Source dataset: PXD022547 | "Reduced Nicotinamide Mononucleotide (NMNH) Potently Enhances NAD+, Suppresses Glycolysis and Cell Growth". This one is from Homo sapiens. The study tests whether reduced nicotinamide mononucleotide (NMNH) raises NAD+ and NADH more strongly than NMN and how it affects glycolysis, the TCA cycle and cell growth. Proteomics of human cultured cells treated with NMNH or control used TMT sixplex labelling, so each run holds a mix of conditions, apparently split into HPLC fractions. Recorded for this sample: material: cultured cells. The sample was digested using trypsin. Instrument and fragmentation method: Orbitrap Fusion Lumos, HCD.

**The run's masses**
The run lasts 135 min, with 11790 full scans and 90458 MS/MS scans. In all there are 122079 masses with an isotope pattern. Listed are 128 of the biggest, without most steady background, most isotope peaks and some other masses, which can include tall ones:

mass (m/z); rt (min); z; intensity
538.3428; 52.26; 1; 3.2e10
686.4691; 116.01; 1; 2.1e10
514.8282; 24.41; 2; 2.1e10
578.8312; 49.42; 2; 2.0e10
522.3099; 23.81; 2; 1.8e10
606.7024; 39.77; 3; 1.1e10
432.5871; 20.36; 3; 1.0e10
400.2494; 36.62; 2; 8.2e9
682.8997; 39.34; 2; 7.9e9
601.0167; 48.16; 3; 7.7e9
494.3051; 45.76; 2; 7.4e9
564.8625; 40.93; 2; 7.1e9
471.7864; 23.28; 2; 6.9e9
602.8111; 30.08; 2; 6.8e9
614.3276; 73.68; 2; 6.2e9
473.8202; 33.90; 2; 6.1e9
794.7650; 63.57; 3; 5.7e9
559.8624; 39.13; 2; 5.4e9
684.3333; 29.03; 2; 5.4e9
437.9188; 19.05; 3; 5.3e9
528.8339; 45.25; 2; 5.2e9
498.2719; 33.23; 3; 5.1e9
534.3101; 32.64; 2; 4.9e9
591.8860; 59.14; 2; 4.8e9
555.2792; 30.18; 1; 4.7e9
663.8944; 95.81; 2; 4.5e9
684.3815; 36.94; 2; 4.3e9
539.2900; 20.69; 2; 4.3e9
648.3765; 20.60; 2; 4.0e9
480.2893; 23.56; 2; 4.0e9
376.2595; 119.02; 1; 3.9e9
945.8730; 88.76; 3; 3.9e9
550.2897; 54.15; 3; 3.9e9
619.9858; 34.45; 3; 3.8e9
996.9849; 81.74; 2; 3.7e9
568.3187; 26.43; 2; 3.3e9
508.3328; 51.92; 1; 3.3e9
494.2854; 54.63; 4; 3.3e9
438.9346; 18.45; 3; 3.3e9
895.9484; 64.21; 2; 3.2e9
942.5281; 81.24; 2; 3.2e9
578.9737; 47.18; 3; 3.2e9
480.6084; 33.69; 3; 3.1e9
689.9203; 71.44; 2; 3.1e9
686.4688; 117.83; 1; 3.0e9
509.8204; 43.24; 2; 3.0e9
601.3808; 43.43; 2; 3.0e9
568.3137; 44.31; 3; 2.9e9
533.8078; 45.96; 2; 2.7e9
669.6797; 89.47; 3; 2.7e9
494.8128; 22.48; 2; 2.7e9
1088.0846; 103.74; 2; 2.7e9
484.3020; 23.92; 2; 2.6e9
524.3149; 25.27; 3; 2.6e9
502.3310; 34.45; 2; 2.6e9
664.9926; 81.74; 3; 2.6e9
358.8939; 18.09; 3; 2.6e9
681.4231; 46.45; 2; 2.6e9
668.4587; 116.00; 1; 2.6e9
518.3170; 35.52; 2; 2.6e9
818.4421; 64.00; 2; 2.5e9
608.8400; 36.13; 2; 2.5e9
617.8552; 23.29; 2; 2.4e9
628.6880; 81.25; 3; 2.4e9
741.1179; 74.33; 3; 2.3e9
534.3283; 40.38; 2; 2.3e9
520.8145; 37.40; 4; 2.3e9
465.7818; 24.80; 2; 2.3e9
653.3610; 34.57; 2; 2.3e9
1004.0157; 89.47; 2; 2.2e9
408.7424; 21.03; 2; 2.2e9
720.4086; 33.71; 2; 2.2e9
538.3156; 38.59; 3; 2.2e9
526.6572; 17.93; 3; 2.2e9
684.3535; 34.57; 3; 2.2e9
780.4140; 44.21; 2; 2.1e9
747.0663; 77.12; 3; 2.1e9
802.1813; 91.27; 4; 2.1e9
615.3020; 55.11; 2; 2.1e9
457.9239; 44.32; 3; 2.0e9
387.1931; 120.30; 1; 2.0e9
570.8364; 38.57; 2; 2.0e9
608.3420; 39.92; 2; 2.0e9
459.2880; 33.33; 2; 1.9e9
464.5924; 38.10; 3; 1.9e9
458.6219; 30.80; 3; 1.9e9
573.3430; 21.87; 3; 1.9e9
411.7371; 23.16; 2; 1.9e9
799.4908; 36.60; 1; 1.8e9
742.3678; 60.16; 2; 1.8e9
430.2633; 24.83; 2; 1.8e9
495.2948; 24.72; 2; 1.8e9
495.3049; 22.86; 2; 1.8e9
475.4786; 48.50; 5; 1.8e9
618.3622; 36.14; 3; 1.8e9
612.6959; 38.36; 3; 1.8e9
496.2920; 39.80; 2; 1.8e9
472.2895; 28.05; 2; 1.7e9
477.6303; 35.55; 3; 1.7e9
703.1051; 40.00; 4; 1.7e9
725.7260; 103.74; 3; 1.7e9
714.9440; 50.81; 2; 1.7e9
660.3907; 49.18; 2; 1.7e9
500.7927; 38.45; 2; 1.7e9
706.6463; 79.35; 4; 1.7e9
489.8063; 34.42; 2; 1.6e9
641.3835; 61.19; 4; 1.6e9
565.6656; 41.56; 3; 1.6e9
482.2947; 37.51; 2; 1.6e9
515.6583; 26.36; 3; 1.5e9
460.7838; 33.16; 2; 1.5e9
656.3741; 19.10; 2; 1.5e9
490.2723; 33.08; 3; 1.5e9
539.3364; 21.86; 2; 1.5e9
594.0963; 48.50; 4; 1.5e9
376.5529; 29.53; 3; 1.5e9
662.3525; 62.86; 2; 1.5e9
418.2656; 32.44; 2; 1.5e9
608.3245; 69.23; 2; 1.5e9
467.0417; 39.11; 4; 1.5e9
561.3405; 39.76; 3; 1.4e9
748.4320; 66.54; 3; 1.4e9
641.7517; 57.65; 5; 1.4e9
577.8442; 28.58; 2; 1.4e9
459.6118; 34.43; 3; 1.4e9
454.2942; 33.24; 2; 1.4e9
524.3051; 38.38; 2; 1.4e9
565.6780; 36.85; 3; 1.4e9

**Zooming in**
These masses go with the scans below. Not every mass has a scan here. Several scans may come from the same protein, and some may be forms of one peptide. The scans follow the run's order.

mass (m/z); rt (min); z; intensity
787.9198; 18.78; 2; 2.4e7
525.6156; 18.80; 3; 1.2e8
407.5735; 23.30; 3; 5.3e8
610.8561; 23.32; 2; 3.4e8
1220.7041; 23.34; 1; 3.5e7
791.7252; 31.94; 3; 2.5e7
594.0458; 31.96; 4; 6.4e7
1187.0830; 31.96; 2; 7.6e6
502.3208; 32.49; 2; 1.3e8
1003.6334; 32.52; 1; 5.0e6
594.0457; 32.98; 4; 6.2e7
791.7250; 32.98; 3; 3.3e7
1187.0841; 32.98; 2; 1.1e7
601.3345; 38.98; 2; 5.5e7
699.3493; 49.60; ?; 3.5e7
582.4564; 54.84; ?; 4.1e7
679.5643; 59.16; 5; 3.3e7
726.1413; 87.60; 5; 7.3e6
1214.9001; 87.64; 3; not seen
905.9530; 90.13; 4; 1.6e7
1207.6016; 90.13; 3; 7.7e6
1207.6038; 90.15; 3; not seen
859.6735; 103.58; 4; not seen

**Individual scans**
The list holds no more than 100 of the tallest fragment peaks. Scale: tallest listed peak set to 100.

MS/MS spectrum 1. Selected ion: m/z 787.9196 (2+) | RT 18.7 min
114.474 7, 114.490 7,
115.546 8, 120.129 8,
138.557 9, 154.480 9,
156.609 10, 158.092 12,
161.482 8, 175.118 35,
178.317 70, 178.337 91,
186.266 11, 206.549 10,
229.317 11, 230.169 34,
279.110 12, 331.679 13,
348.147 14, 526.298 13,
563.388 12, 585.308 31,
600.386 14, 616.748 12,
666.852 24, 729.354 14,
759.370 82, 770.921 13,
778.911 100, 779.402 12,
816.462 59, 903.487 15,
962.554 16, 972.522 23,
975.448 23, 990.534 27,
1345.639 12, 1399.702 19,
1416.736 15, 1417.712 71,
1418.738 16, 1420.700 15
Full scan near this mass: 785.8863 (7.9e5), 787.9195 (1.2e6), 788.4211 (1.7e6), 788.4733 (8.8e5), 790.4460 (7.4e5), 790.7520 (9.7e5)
Assignment: ELK(+229.16)TDSSPNQAR, 99%
Identified fragments: y1-NH3 (158.09); y1 (175.12); cleaved tag (230.17); y5 (585.31); b3 (600.39); y10^2 (666.85); y7 (759.37); p-H2O^2 (778.91); p-NH3^2 (779.40); b5 (816.46); b6 (903.49); b7-H2O (972.52); y9 (975.45); b7 (990.53)

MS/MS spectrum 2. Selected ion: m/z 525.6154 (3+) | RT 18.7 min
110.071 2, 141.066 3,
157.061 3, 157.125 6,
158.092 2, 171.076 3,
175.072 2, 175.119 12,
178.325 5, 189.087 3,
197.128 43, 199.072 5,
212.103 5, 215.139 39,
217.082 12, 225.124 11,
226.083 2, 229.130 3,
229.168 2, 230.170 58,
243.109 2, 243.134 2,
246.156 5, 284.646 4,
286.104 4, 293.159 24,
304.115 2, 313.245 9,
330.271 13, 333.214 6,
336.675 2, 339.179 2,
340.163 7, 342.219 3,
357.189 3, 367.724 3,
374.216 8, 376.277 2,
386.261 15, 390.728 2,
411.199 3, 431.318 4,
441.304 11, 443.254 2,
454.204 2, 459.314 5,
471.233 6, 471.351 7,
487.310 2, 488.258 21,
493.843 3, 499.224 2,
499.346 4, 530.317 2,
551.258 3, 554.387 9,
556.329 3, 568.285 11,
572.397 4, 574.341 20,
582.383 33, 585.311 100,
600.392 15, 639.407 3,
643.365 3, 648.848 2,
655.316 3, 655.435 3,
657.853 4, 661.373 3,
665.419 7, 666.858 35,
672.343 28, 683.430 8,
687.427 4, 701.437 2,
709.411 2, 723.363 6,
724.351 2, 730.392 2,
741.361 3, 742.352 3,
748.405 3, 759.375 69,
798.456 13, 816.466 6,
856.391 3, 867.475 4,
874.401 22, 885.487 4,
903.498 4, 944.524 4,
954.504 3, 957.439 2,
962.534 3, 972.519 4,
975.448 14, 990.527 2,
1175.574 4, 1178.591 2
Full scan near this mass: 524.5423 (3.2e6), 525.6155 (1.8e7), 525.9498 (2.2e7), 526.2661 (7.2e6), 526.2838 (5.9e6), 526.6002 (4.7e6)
Same neutral mass as scan 1, at another charge and at about the same time. Shared peaks include that scan's b5, b6, b7, y1, y5, y7, y9 and y10^2.
Assignment: ELK(+229.16)TDSSPNQAR, 99%
Identified fragments: internal-SS-H2O (157.06); y1-NH3 (158.09); internal-SS (175.07); y1 (175.12); internal-TD-CO (189.09); internal-TD-H2O (199.07); internal-PN (212.10); a2 (215.14); internal-TD (217.08); b2-H2O (225.12); y2-NH3 (229.13); cleaved tag (230.17); internal-NQ (243.11); b2 (243.13); y2 (246.16); y5-NH3^2 (284.65); internal-TDS-H2O (286.10); y5^2 (293.16); internal-TDS (304.12); y6^2 (336.68); internal-PNQ (340.16); b4-H2O^2 (342.22); y3-NH3 (357.19); y3 (374.22); internal-PNQA (411.20); internal-K(+229.16)T-CO (431.32); internal-K(+229.16)T-H2O (441.30); internal-K(+229.16)T (459.31); y4-NH3 (471.23); internal-LK(+229.16) (471.35); y4 (488.26); internal-K(+229.16)TD-H2O (556.33); y5-NH3 (568.29); a3 (572.40); internal-K(+229.16)TD (574.34); b3-H2O (582.38); y5 (585.31); b3 (600.39); y6-NH3 (655.32); y10-H2O^2 (657.85); internal-K(+229.16)TDS (661.37); y10^2 (666.86); y6 (672.34); b4-H2O (683.43); internal-LK(+229.16)TD (687.43); b4 (701.44); y7-H2O (741.36); y7-NH3 (742.35); y7 (759.38); b5-H2O (798.46); b5 (816.47); y8-H2O (856.39); y8 (874.40); b6-H2O (885.49); b6 (903.50); y9-H2O (957.44); a7 (962.53); b7-H2O (972.52); y9 (975.45); b7 (990.53)

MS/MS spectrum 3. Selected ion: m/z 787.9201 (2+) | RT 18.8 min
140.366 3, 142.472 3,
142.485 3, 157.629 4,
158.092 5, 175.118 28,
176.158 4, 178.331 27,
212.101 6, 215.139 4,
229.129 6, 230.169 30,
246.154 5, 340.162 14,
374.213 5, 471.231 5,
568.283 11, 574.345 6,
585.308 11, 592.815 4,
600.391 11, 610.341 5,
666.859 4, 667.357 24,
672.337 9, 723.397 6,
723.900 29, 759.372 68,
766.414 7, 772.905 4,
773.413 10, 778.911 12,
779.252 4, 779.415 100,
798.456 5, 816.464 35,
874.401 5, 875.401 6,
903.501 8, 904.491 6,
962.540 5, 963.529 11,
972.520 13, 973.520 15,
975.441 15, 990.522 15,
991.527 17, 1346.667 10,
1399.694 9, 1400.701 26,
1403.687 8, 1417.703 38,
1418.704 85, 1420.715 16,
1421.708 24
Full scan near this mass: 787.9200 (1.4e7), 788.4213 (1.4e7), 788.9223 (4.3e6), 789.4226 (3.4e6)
Same precursor as scan 1 and at about the same time. The peaks in common include scan 1's b5, b6, b7, y1, y5, y7, y9 and y10^2.
Assignment: ELK(+229.16)TDSSPNQAR, 99%
Identified fragments: y1-NH3 (158.09); y1 (175.12); internal-PN (212.10); a2 (215.14); y2-NH3 (229.13); cleaved tag (230.17); y2 (246.15); internal-PNQ (340.16); y3 (374.21); y4-NH3 (471.23); y5-NH3 (568.28); y5 (585.31); b3 (600.39); y10^2 (666.86); y6 (672.34); y11^2 (723.40); y7 (759.37); p-H2O^2 (778.91); p-NH3^2 (779.42); b5-H2O (798.46); b5 (816.46); y8 (874.40); y8 13C (875.40); b6 (903.50); b7-H2O (972.52); b7-H2O 13C (973.52); y9 (975.44); b7 (990.52); b7 13C (991.53); b11 (1400.70)

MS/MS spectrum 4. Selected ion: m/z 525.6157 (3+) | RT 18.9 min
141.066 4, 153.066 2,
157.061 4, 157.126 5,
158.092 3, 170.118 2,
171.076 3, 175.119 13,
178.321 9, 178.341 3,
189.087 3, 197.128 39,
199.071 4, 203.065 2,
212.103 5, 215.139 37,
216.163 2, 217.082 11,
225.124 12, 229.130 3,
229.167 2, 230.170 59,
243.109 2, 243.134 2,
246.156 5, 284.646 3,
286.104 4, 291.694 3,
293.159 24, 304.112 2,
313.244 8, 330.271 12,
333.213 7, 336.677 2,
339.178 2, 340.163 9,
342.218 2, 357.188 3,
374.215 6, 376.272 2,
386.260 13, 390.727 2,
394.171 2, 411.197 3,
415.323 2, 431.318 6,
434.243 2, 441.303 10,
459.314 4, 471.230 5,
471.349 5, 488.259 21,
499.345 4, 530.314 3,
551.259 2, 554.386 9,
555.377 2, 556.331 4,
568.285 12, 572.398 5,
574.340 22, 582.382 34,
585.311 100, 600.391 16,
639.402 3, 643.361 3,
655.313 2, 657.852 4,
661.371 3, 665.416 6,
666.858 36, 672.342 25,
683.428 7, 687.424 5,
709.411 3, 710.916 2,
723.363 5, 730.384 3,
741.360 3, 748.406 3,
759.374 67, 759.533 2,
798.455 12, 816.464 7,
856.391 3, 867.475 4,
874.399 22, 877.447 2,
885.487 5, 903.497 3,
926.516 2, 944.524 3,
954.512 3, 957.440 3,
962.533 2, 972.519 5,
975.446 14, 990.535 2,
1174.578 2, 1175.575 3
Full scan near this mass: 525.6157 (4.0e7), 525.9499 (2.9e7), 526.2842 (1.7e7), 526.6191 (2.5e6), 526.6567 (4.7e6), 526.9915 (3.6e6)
The same neutral mass as scan 3, in a different charge state and at about the same time. The peaks in common include that scan's y2, y3, y5, y6, y7, y8, y9 and y10^2.
Assignment: ELK(+229.16)TDSSPNQAR, 99%
Identified fragments: y1-NH3 (158.09); y1 (175.12); internal-TD-CO (189.09); internal-TD-H2O (199.07); internal-DS (203.07); internal-PN (212.10); a2 (215.14); internal-TD (217.08); b2-H2O (225.12); y2-NH3 (229.13); cleaved tag (230.17); internal-NQ (243.11); b2 (243.13); y2 (246.16); y5-NH3^2 (284.65); internal-TDS-H2O (286.10); b3-H2O^2 (291.69); y5^2 (293.16); internal-TDS (304.11); y6^2 (336.68); internal-PNQ (340.16); b4-H2O^2 (342.22); y3-NH3 (357.19); y3 (374.22); internal-PNQA (411.20); internal-K(+229.16)T-CO (431.32); internal-K(+229.16)T-H2O (441.30); internal-K(+229.16)T (459.31); y4-NH3 (471.23); internal-LK(+229.16) (471.35); y4 (488.26); internal-K(+229.16)TD-H2O (556.33); y5-NH3 (568.29); a3 (572.40); internal-K(+229.16)TD (574.34); b3-H2O (582.38); y5 (585.31); b3 (600.39); y6-NH3 (655.31); y10-H2O^2 (657.85); internal-K(+229.16)TDS (661.37); y10^2 (666.86); y6 (672.34); b4-H2O (683.43); internal-LK(+229.16)TD (687.42); y7-H2O (741.36); y7 (759.37); b5-H2O (798.46); b5 (816.46); y8-H2O (856.39); y8 (874.40); b6-H2O (885.49); b6 (903.50); y9-H2O (957.44); a7 (962.53); b7-H2O (972.52); y9 (975.45); b7 (990.54)

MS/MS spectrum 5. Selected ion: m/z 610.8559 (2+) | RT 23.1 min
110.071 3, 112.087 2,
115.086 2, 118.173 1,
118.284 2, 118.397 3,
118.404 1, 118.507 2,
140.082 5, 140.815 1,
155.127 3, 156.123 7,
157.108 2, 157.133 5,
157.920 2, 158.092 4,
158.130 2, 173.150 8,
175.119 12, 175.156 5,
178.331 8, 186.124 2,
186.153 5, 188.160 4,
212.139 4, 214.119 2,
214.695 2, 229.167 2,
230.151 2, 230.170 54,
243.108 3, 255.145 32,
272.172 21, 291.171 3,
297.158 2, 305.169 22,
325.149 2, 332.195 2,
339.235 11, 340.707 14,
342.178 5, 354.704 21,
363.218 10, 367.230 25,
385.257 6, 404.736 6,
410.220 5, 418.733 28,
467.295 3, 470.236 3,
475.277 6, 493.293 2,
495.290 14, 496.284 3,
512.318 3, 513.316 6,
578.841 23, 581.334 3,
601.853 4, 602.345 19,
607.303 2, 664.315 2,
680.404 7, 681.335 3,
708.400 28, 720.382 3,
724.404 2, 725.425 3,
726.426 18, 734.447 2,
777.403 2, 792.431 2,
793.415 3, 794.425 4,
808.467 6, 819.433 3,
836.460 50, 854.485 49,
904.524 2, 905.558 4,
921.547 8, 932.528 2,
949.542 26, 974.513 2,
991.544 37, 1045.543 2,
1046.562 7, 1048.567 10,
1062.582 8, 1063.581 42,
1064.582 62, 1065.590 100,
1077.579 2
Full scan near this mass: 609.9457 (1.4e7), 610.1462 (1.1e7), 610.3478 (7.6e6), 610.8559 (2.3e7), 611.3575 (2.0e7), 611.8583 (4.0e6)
Assignment: (+229.16)-HQNVQLPR, 99%
Identified fragments: imm. H (110.07); imm. R-NH3 (112.09); y1-H2O (157.11); y1-NH3 (158.09); y1 (175.12); internal-NV-CO (186.12); internal-NV (214.12); cleaved tag (230.17); internal-QN (243.11); y2-NH3 (255.15); y2 (272.17); a1 (339.24); internal-QNV (342.18); b4^2 (354.70); b1 (367.23); y3 (385.26); b5-NH3^2 (410.22); b5^2 (418.73); a2 (467.30); internal-QNVQ (470.24); b6^2 (475.28); b2 (495.29); y4-NH3 (496.28); y4 (513.32); a3 (581.33); p-H2O^2 (601.85); p-NH3^2 (602.35); a4 (680.40); b4 (708.40); y6 (726.43); a5 (808.47); b5-NH3 (819.43); b5 (836.46); y7 (854.49); a6 (921.55); b6 (949.54)

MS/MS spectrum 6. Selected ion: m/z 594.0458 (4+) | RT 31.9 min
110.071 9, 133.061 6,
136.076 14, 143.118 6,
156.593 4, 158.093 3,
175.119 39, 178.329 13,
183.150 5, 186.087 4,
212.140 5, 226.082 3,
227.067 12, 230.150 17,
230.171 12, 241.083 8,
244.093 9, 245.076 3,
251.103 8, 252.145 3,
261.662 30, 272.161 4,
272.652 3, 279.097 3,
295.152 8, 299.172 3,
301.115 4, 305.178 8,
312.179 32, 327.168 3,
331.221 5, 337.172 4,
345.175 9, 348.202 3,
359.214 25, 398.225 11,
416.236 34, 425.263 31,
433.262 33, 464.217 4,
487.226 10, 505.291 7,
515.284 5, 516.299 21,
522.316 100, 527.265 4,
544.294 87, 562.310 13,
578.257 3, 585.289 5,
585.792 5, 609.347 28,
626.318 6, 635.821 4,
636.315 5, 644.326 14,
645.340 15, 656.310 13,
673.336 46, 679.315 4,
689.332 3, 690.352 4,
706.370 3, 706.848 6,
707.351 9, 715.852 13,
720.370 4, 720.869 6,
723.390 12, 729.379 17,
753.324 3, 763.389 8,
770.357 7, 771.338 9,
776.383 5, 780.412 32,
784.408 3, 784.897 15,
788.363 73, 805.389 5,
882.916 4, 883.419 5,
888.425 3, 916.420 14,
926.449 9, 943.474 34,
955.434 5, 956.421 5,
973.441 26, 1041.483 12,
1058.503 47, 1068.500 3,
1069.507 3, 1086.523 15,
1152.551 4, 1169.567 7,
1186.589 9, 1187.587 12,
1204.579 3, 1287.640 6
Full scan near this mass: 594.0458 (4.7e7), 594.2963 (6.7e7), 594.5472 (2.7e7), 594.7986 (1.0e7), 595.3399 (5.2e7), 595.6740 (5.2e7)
Assignment: EGQEDQGLTK(+229.16)DYGNSPLHR, 99%
Identified fragments: imm. H (110.07); imm. Y (136.08); y2^2 (156.59); y1-NH3 (158.09); y1 (175.12); internal-GQ (186.09); internal-ED-H2O (227.07); cleaved tag (230.17); internal-DQ (244.09); internal-ED (245.08); internal-DY-CO (251.10); y4^2 (261.66); internal-GLT (272.16); internal-DY (279.10); y2-NH3 (295.15); internal-QGL (299.17); internal-DQG (301.12); y5^2 (305.18); y2 (312.18); internal-PLH (348.20); y3 (425.26); y4-NH3 (505.29); y4 (522.32); y5 (609.35); y6-NH3 (706.37); b11-H2O^2 (706.85); b11-H2O^2 13C (707.35); b11^2 (715.85); y6 (723.39); y7-NH3 (763.39); y7 (780.41); b14^2 (882.92); b14^2 13C (883.42); y8 (943.47); y9-NH3 (1041.48); y9 (1058.50)

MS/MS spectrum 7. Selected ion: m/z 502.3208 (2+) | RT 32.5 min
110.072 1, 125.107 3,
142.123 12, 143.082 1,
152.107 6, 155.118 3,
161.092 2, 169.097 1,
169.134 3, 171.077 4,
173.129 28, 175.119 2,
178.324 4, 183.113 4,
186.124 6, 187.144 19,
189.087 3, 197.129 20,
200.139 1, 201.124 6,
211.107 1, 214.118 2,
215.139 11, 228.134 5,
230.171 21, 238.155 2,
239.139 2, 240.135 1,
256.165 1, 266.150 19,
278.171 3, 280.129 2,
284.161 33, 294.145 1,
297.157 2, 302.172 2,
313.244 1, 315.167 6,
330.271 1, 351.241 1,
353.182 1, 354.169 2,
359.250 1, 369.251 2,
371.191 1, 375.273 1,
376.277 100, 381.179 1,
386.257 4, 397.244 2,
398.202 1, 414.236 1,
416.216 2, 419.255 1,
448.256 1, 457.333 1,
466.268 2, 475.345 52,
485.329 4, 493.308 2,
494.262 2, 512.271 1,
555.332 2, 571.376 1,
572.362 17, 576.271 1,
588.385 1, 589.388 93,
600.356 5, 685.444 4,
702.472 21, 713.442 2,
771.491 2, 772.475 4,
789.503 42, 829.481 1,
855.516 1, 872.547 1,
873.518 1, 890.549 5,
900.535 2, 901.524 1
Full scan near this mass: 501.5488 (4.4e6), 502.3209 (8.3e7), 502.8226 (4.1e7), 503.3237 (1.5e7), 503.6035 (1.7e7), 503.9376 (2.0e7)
Assignment: LTSLNVK(+229.16), 99%
Identified fragments: internal-TS-CO (161.09); internal-TS-H2O (171.08); internal-SL-CO (173.13); internal-SL-H2O (183.11); internal-NV-CO (186.12); a2 (187.14); internal-TS (189.09); b2-H2O (197.13); internal-LN-CO (200.14); internal-SL (201.12); internal-NV (214.12); b2 (215.14); internal-LN (228.13); cleaved tag (230.17); b3-H2O (284.16); internal-SLN-H2O (297.16); b3 (302.17); internal-SLN (315.17); y1-NH3 (359.25); y1 (376.28); b4-H2O (397.24); internal-SLNV (414.24); internal-TSLN (416.22); y2-H2O (457.33); y2 (475.35); b5-NH3 (512.27); y3-H2O (571.38); y3-NH3 (572.36); y3 (589.39); y4-NH3 (685.44); y4 (702.47); y5-H2O (771.49); y5-NH3 (772.48); y5 (789.50); y6-H2O (872.55); y6-NH3 (873.52); y6 (890.55)

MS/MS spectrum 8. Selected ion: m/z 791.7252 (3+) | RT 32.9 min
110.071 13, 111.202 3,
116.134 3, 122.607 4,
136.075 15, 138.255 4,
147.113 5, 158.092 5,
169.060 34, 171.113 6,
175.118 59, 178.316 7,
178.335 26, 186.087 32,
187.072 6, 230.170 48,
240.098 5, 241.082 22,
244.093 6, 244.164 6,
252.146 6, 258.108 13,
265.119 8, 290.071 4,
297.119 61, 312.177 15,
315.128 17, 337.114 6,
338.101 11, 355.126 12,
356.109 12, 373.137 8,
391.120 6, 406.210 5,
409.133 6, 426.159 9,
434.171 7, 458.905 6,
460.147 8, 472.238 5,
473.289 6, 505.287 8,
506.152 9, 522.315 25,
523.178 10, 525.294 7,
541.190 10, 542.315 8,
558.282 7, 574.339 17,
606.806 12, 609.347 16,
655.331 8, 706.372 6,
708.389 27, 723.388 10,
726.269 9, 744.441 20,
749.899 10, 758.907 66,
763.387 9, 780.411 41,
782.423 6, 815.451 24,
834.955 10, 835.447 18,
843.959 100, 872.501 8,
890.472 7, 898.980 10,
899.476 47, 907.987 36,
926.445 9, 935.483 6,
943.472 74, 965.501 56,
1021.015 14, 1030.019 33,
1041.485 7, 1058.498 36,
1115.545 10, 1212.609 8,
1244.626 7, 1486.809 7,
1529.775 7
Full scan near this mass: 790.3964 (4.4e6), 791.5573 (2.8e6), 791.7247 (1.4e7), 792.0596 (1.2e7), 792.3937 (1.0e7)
The same neutral mass as scan 6, at another charge. Recurring here: scan 6's y1, y2, y4, y5, y6, y7, y8 and y9.
Assignment: EGQEDQGLTK(+229.16)DYGNSPLHR, 99%
Identified fragments: imm. H (110.07); imm. Y (136.08); y1-NH3 (158.09); b2-H2O (169.06); internal-GL (171.11); y1 (175.12); internal-GQ (186.09); b2 (187.07); cleaved tag (230.17); internal-QE-H2O (240.10); internal-DQ (244.09); internal-QE (258.11); b3-H2O (297.12); y2 (312.18); b3 (315.13); internal-QED-H2O (355.13); internal-QED (373.14); b4-H2O (426.16); y8^2 (472.24); internal-K(+229.16)D (473.29); y4-NH3 (505.29); y4 (522.32); b5-H2O (541.19); internal-TK(+229.16)D (574.34); y5 (609.35); y10^2 (708.39); y6 (723.39); b7-H2O (726.27); y11-H2O^2 (749.90); y11^2 (758.91); y7-NH3 (763.39); y7 (780.41); y12^2 (815.45); y13-H2O^2 (834.96); y13-NH3^2 (835.45); y13^2 (843.96); y14-H2O^2 (898.98); y14-NH3^2 (899.48); y14^2 (907.99); y8 (943.47); y15^2 (965.50); y16-H2O^2 (1021.02); y16^2 (1030.02); y9 (1058.50)

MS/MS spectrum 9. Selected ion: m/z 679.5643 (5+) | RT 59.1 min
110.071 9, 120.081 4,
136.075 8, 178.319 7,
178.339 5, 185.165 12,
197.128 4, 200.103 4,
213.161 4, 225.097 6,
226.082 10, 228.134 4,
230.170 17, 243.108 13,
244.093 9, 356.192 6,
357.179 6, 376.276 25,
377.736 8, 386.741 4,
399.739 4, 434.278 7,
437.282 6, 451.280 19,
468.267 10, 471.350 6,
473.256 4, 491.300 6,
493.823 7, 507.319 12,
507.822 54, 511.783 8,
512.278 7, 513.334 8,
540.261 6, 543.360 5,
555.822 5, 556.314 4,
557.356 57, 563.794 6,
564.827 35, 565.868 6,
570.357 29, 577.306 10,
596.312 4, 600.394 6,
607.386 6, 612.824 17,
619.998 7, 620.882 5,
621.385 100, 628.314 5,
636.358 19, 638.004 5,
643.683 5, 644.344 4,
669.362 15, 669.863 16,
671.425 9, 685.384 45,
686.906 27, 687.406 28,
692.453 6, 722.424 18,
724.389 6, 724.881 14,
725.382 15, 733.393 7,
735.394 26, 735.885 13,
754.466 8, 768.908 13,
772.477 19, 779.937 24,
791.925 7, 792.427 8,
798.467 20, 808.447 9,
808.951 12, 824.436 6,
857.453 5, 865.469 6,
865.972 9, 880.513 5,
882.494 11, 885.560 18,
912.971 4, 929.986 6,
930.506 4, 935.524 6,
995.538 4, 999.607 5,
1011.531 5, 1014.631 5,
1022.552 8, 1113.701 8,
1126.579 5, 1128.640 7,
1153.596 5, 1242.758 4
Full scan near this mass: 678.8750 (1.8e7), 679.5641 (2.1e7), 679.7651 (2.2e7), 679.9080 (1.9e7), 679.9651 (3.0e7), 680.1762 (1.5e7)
Assignment: (+229.16)-K(+229.16)ENALVQMADGNQAQLAMSHLN(+0.98)GHK(+229.16), 99%
Identified fragments: imm. H (110.07); internal-LV-CO (185.17); internal-QA (200.10); internal-LV (213.16); internal-SH (225.10); internal-EN-H2O (226.08); internal-VQ (228.13); cleaved tag (230.17); internal-NQ (243.11); internal-EN (244.09); y1 (376.28); y5^2 (399.74); b4^2 (451.28); y6^2 (468.27); b5^2 (507.82); y7^2 (511.78); y2 (513.33); b6^2 (557.36); y3 (570.36); y8^2 (577.31); y9^2 (612.82); b7^2 (621.39); y10^2 (669.36); y10^2 13C (669.86); y4 (685.38); b8^2 (686.91); b8^2 13C (687.41); b9^2 (722.42); y11-H2O^2 (724.39); y11-NH3^2 (724.88); y11-NH3^2 13C (725.38); y11^2 (733.39); y12^2 (768.91); b10^2 (779.94); y5 (798.47); b11^2 (808.45); b11^2 13C (808.95); y13-NH3^2 (824.44); b12^2 (865.47); b12^2 13C (865.97); y6 (935.52); b5 (1014.63); y7 (1022.55); b6 (1113.70); y8 (1153.60)

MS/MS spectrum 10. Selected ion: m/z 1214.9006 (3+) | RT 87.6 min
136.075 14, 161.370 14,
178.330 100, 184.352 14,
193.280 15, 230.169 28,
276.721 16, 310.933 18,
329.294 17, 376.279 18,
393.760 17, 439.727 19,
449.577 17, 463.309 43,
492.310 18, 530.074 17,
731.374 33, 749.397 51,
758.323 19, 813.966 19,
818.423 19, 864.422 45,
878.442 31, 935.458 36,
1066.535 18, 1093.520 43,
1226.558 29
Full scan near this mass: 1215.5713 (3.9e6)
Assignment: (+229.16)-GSDELFSTC(+57.02)VTNGPFIM(+15.99)SSNSASAAN(+0.98)GNDSK(+229.16) selected as M+2, 90%
Identified fragments: cleaved tag (230.17); y1 (376.28); y2 (463.31); b5 (731.37); y5 (749.40); y6 (864.42); b6 (878.44); y7 (935.46); b8 (1066.54); y9 (1093.52); b9 (1226.56)

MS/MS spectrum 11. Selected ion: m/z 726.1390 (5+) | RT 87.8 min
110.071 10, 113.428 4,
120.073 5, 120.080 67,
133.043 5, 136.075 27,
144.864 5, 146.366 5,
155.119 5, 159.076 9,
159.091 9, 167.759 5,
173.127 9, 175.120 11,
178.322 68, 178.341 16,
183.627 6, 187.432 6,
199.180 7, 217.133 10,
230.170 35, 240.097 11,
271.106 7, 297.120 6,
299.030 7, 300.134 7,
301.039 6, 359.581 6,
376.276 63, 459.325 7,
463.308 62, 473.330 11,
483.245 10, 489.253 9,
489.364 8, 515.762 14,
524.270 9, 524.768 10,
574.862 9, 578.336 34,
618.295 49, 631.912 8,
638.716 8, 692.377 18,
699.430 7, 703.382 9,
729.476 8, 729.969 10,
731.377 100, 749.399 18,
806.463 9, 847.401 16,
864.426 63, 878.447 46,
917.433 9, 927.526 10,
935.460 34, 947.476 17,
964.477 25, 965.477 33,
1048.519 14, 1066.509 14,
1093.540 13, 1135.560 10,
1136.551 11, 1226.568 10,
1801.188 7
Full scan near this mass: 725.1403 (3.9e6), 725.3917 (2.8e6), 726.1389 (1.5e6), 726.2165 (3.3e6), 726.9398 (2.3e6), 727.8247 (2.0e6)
Assignment: (+229.16)-GSDELFSTC(+57.02)VTNGPFIMSSNSASAAN(+0.98)GNDSK(+229.16) selected as M+2, 90%
Identified fragments: imm. F (120.08); imm. C(cam) (133.04); internal-SA (159.08); cleaved tag (230.17); y1 (376.28); y2 (463.31); b3 (489.25); y3 (578.34); b4 (618.30); y4 (692.38); a5 (703.38); b5 (731.38); y5 (749.40); y6-NH3 (847.40); y6 (864.43); b6 (878.45); y7 (935.46); b7-H2O (947.48); b7 (965.48); b8-H2O (1048.52); y9 (1093.54); b9 (1226.57)

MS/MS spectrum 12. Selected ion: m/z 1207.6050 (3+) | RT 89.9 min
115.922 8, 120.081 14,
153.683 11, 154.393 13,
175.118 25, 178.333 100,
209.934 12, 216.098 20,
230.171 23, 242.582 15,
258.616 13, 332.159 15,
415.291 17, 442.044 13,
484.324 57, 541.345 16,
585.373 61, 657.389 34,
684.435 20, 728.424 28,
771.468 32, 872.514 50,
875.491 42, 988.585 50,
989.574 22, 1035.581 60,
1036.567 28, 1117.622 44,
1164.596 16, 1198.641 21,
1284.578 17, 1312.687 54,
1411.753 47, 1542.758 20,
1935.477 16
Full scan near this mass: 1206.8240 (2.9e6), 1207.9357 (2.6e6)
Assignment: GK(+229.16)NQAFIEMNTEEAANTMVNYYTSVTPVLR, 99%
Identified fragments: imm. F (120.08); y1 (175.12); internal-NT (216.10); cleaved tag (230.17); b2 (415.29); y4 (484.32); y5 (585.37); b4 (657.39); y6 (684.44); b5 (728.42); y7 (771.47); y8 (872.51); b6 (875.49); b7 (988.59); y9 (1035.58); b8 (1117.62); y10 (1198.64); y11 (1312.69); y12 (1411.75)

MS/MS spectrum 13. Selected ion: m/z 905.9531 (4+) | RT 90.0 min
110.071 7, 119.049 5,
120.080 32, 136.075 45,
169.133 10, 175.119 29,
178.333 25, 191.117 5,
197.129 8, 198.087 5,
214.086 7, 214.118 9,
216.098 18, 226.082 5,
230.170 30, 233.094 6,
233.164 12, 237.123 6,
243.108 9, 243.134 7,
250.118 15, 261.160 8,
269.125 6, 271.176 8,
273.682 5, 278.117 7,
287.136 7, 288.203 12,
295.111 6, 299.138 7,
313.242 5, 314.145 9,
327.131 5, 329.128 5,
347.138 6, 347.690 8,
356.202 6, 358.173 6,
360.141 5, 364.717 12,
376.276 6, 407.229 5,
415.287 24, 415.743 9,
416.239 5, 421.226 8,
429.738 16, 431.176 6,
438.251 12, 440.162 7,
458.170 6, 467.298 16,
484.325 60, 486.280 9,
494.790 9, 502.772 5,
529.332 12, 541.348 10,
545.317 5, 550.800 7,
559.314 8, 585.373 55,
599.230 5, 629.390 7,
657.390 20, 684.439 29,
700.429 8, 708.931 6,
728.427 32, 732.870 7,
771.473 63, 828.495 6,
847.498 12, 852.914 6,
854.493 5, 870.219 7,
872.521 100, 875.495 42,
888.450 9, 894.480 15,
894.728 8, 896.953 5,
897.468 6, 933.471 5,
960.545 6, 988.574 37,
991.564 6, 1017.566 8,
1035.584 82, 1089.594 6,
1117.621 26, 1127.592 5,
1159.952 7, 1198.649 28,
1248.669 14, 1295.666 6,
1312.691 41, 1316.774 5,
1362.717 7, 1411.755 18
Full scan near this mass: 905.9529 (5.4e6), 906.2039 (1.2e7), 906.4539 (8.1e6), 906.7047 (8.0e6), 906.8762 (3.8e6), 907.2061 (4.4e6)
The same neutral mass as scan 12, in a different charge state and at about the same time. Shared peaks include that scan's y5, y6, y7, y8, y9, y10, y11 and y12.
Assignment: GK(+229.16)NQAFIEMNTEEAANTMVNYYTSVTPVLR, 98%
Identified fragments: imm. F (120.08); imm. Y (136.08); internal-PV-CO (169.13); y1 (175.12); internal-PV (197.13); internal-NT-H2O (198.09); internal-VN (214.12); internal-NT (216.10); cleaved tag (230.17); internal-TM (233.09); internal-FI-CO (233.16); internal-NQ (243.11); internal-IE (243.13); internal-NY-CO (250.12); internal-FI (261.16); internal-ANT-H2O (269.13); y2-NH3 (271.18); internal-NY (278.12); internal-ANT (287.14); y2 (288.20); internal-NQA (314.15); internal-MNT-H2O (329.13); internal-MNT (347.14); b5-NH3^2 (356.20); internal-AANT (358.17); internal-TEE (360.14); b5^2 (364.72); b2 (415.29); b6-NH3^2 (429.74); internal-TEEA (431.18); b6^2 (438.25); y4-NH3 (467.30); y4 (484.33); b7-NH3^2 (486.28); b7^2 (494.79); b3 (529.33); b8-NH3^2 (550.80); b8^2 (559.31); y5 (585.37); a4 (629.39); b4 (657.39); y6 (684.44); a5 (700.43); b5 (728.43); y7 (771.47); a6 (847.50); b13-NH3^2 (852.91); y8 (872.52); b6 (875.50); b7 (988.57); y9-H2O (1017.57); y9 (1035.58); b8 (1117.62); y10 (1198.65); b9 (1248.67); y11-NH3 (1295.67); y11 (1312.69); b10 (1362.72); y12 (1411.76)

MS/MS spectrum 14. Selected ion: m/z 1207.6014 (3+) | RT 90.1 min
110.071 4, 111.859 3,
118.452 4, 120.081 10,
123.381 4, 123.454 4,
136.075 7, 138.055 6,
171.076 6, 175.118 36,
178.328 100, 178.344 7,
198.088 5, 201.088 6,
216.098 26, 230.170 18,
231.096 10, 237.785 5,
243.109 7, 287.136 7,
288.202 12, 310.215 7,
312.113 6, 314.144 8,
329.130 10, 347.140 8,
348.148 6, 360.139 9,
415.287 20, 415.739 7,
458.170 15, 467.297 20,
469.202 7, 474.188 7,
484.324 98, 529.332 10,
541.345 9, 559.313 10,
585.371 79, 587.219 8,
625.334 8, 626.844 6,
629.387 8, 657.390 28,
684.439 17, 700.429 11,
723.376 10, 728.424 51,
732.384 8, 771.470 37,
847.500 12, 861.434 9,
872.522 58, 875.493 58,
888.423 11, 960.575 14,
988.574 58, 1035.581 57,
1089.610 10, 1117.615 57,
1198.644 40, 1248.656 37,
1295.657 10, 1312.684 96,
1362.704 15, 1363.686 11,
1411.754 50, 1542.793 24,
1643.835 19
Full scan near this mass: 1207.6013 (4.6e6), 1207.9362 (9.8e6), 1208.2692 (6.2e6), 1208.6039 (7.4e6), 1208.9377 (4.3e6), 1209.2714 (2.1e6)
The same neutral mass as scan 13, in a different charge state and at about the same time. The peaks in common include scan 13's y5, y6, y7, y8, y9, y10, y11 and y12.
Assignment: GK(+229.16)NQAFIEMNTEEAANTMVNYYTSVTPVLR, 99%
Identified fragments: imm. F (120.08); imm. Y (136.08); y1 (175.12); internal-NT-H2O (198.09); internal-EA (201.09); internal-NT (216.10); cleaved tag (230.17); internal-TE (231.10); internal-NQ (243.11); internal-ANT (287.14); y2 (288.20); internal-PVL (310.22); internal-NQA (314.14); internal-MNT (347.14); internal-TEE (360.14); b2 (415.29); y4-NH3 (467.30); y4 (484.32); b3 (529.33); b8^2 (559.31); y5 (585.37); b4 (657.39); y6 (684.44); a5 (700.43); b11-H2O^2 (723.38); b5 (728.42); b11^2 (732.38); y7 (771.47); a6 (847.50); y8 (872.52); b6 (875.49); b14-NH3^2 (888.42); a7 (960.58); b7 (988.57); y9 (1035.58); b8 (1117.62); y10 (1198.64); b9 (1248.66); y11-NH3 (1295.66); y11 (1312.68); b10 (1362.70); y12 (1411.75); y13 (1542.79); y14 (1643.84)

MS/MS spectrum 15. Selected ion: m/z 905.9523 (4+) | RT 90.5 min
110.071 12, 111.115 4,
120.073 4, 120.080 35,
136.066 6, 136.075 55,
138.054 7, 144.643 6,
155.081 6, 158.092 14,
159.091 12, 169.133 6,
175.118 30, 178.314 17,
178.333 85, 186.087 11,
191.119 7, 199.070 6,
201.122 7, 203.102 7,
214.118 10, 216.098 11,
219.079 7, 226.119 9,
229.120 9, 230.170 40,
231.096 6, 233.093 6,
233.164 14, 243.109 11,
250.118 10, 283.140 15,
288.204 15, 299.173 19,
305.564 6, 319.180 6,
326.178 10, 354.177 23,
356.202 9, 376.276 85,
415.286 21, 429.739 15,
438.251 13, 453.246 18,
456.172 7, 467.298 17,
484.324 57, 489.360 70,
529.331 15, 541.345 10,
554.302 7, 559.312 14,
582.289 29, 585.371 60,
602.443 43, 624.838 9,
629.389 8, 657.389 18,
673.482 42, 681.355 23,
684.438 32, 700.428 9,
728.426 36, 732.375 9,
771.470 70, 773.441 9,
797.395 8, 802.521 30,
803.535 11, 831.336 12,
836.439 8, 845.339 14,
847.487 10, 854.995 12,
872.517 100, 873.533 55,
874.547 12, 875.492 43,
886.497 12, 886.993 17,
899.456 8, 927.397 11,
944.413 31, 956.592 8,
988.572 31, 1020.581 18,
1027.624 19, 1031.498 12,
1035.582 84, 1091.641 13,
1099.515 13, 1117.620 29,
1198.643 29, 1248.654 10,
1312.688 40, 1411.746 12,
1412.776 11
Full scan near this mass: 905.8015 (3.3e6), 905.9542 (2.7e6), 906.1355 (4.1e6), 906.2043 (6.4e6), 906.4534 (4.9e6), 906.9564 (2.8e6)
The same neutral mass as scan 14, at another charge and at about the same time. Recurring here: scan 14's y5, y6, y7, y8, y9, y10, y11 and y12.
Assignment: GK(+229.16)NQAFIEMNTEEAANTMVNYYTSVTPVLR, 99%
Identified fragments: imm. F (120.08); imm. Y (136.08); y1-NH3 (158.09); y1 (175.12); internal-AN (186.09); internal-VT (201.12); internal-TE-CO (203.10); internal-VN (214.12); internal-NT (216.10); cleaved tag (230.17); internal-TE (231.10); internal-TM (233.09); internal-NQ (243.11); y2 (288.20); b5-NH3^2 (356.20); b2 (415.29); b6-NH3^2 (429.74); b6^2 (438.25); y4-NH3 (467.30); y4 (484.32); b3 (529.33); b8^2 (559.31); y5 (585.37); b9^2 (624.84); a4 (629.39); b4 (657.39); y6 (684.44); a5 (700.43); b5 (728.43); b11^2 (732.38); y7 (771.47); y8 (872.52); b6 (875.49); b7 (988.57); b17-NH3^2 (1031.50); y9 (1035.58); b8 (1117.62); y10 (1198.64); b9 (1248.65); y11 (1312.69); y12 (1411.75)

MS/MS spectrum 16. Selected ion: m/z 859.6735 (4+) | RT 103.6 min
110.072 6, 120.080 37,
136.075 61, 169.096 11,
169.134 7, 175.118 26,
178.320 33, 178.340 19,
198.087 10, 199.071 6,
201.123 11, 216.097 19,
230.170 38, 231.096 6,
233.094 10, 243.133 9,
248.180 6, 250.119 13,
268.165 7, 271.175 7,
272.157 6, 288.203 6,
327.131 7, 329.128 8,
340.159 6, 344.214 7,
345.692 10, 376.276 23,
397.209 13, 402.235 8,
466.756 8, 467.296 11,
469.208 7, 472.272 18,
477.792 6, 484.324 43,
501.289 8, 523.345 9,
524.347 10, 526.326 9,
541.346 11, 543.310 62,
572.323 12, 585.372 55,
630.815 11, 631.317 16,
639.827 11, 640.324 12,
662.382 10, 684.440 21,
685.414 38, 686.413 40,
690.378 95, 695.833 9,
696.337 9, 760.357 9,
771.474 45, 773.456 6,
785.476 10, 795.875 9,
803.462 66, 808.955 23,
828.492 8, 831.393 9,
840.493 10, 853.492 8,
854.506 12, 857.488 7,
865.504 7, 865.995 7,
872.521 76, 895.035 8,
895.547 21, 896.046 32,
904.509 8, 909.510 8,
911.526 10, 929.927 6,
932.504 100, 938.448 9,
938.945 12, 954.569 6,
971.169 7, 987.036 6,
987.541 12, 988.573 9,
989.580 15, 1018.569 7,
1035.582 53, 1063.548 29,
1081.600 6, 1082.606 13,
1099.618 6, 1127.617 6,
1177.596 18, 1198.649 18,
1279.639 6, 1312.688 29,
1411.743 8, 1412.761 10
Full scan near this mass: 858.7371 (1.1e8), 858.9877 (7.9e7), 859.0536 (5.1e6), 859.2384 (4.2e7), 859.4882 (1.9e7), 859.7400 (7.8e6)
Compared with scan 15, this peptide measures about 185.12 Da lighter. The peaks in common include that scan's y4, y5, y6, y7, y8, y9, y10 and y11. Shifted by that mass: that scan's b3 to 344.21 (b1 here), b4 to 472.27 (b2 here), b5 to 543.31 (b3 here), b6 to 690.38 (b4 here), b7 to 803.46 (b5 here).
Assignment: (+229.16)-NQAFIEMNTEEAANTMVNYYTSVTPVLR, 99%
Identified fragments: imm. F (120.08); imm. Y (136.08); y1 (175.12); internal-NT-H2O (198.09); internal-VT (201.12); internal-NT (216.10); cleaved tag (230.17); internal-TE (231.10); internal-TM (233.09); internal-IE (243.13); y2-NH3 (271.18); y2 (288.20); b1 (344.21); y4-NH3 (467.30); b2 (472.27); y4 (484.32); b3 (543.31); y5 (585.37); a4 (662.38); y6 (684.44); b4 (690.38); y7 (771.47); b5 (803.46); y8-H2O (854.51); y8 (872.52); a6 (904.51); b6 (932.50); y9 (1035.58); b7 (1063.55); b8 (1177.60); y10 (1198.65); y11 (1312.69)

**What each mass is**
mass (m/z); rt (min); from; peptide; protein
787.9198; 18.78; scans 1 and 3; ELK(+229.16)TDSSPNQAR; PTBP1
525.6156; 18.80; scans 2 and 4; ELK(+229.16)TDSSPNQAR; PTBP1
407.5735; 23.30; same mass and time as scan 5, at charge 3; (+229.16)-HQNVQLPR; PTBP1
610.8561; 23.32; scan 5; (+229.16)-HQNVQLPR; PTBP1
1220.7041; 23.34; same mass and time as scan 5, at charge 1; (+229.16)-HQNVQLPR; PTBP1
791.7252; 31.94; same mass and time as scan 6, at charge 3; EGQEDQGLTK(+229.16)DYGNSPLHR; PTBP1
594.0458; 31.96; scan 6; EGQEDQGLTK(+229.16)DYGNSPLHR; PTBP1
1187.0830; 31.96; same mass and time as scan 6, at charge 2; EGQEDQGLTK(+229.16)DYGNSPLHR; PTBP1
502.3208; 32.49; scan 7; LTSLNVK(+229.16); PTBP1 (or a close relative)
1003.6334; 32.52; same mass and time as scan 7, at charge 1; LTSLNVK(+229.16); PTBP1 (or a close relative)
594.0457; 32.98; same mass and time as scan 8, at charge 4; EGQEDQGLTK(+229.16)DYGNSPLHR; PTBP1
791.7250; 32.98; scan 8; EGQEDQGLTK(+229.16)DYGNSPLHR; PTBP1
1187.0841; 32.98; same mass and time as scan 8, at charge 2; EGQEDQGLTK(+229.16)DYGNSPLHR; PTBP1
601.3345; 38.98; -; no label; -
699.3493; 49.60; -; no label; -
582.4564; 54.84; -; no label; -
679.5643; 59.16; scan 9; (+229.16)-K(+229.16)ENALVQMADGNQAQLAMSHLN(+0.98)GHK(+229.16); PTBP1
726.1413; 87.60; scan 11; (+229.16)-GSDELFSTC(+57.02)VTNGPFIMSSNSASAAN(+0.98)GNDSK(+229.16) selected as M+2; PTBP1
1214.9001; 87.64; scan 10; (+229.16)-GSDELFSTC(+57.02)VTNGPFIM(+15.99)SSNSASAAN(+0.98)GNDSK(+229.16) selected as M+2; PTBP1
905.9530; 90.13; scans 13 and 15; GK(+229.16)NQAFIEMNTEEAANTMVNYYTSVTPVLR; PTBP1
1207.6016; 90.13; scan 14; GK(+229.16)NQAFIEMNTEEAANTMVNYYTSVTPVLR; PTBP1
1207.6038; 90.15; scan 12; GK(+229.16)NQAFIEMNTEEAANTMVNYYTSVTPVLR; PTBP1
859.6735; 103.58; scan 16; (+229.16)-NQAFIEMNTEEAANTMVNYYTSVTPVLR; PTBP1

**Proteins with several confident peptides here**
- Scans 1, 2, 3, 4, 5, 6, 7, 8, 9, 10, 11, 12, 13, 14, 15 and 16: 8 peptides of Polypyrimidine tract-binding protein 1 (PTBP1, P26599). These scans cover residues 15-45, 93-122, 135-146, 260-266, 400-424 and 437-463 of its 557 residues. 1 of the peptides could also come from a close relative.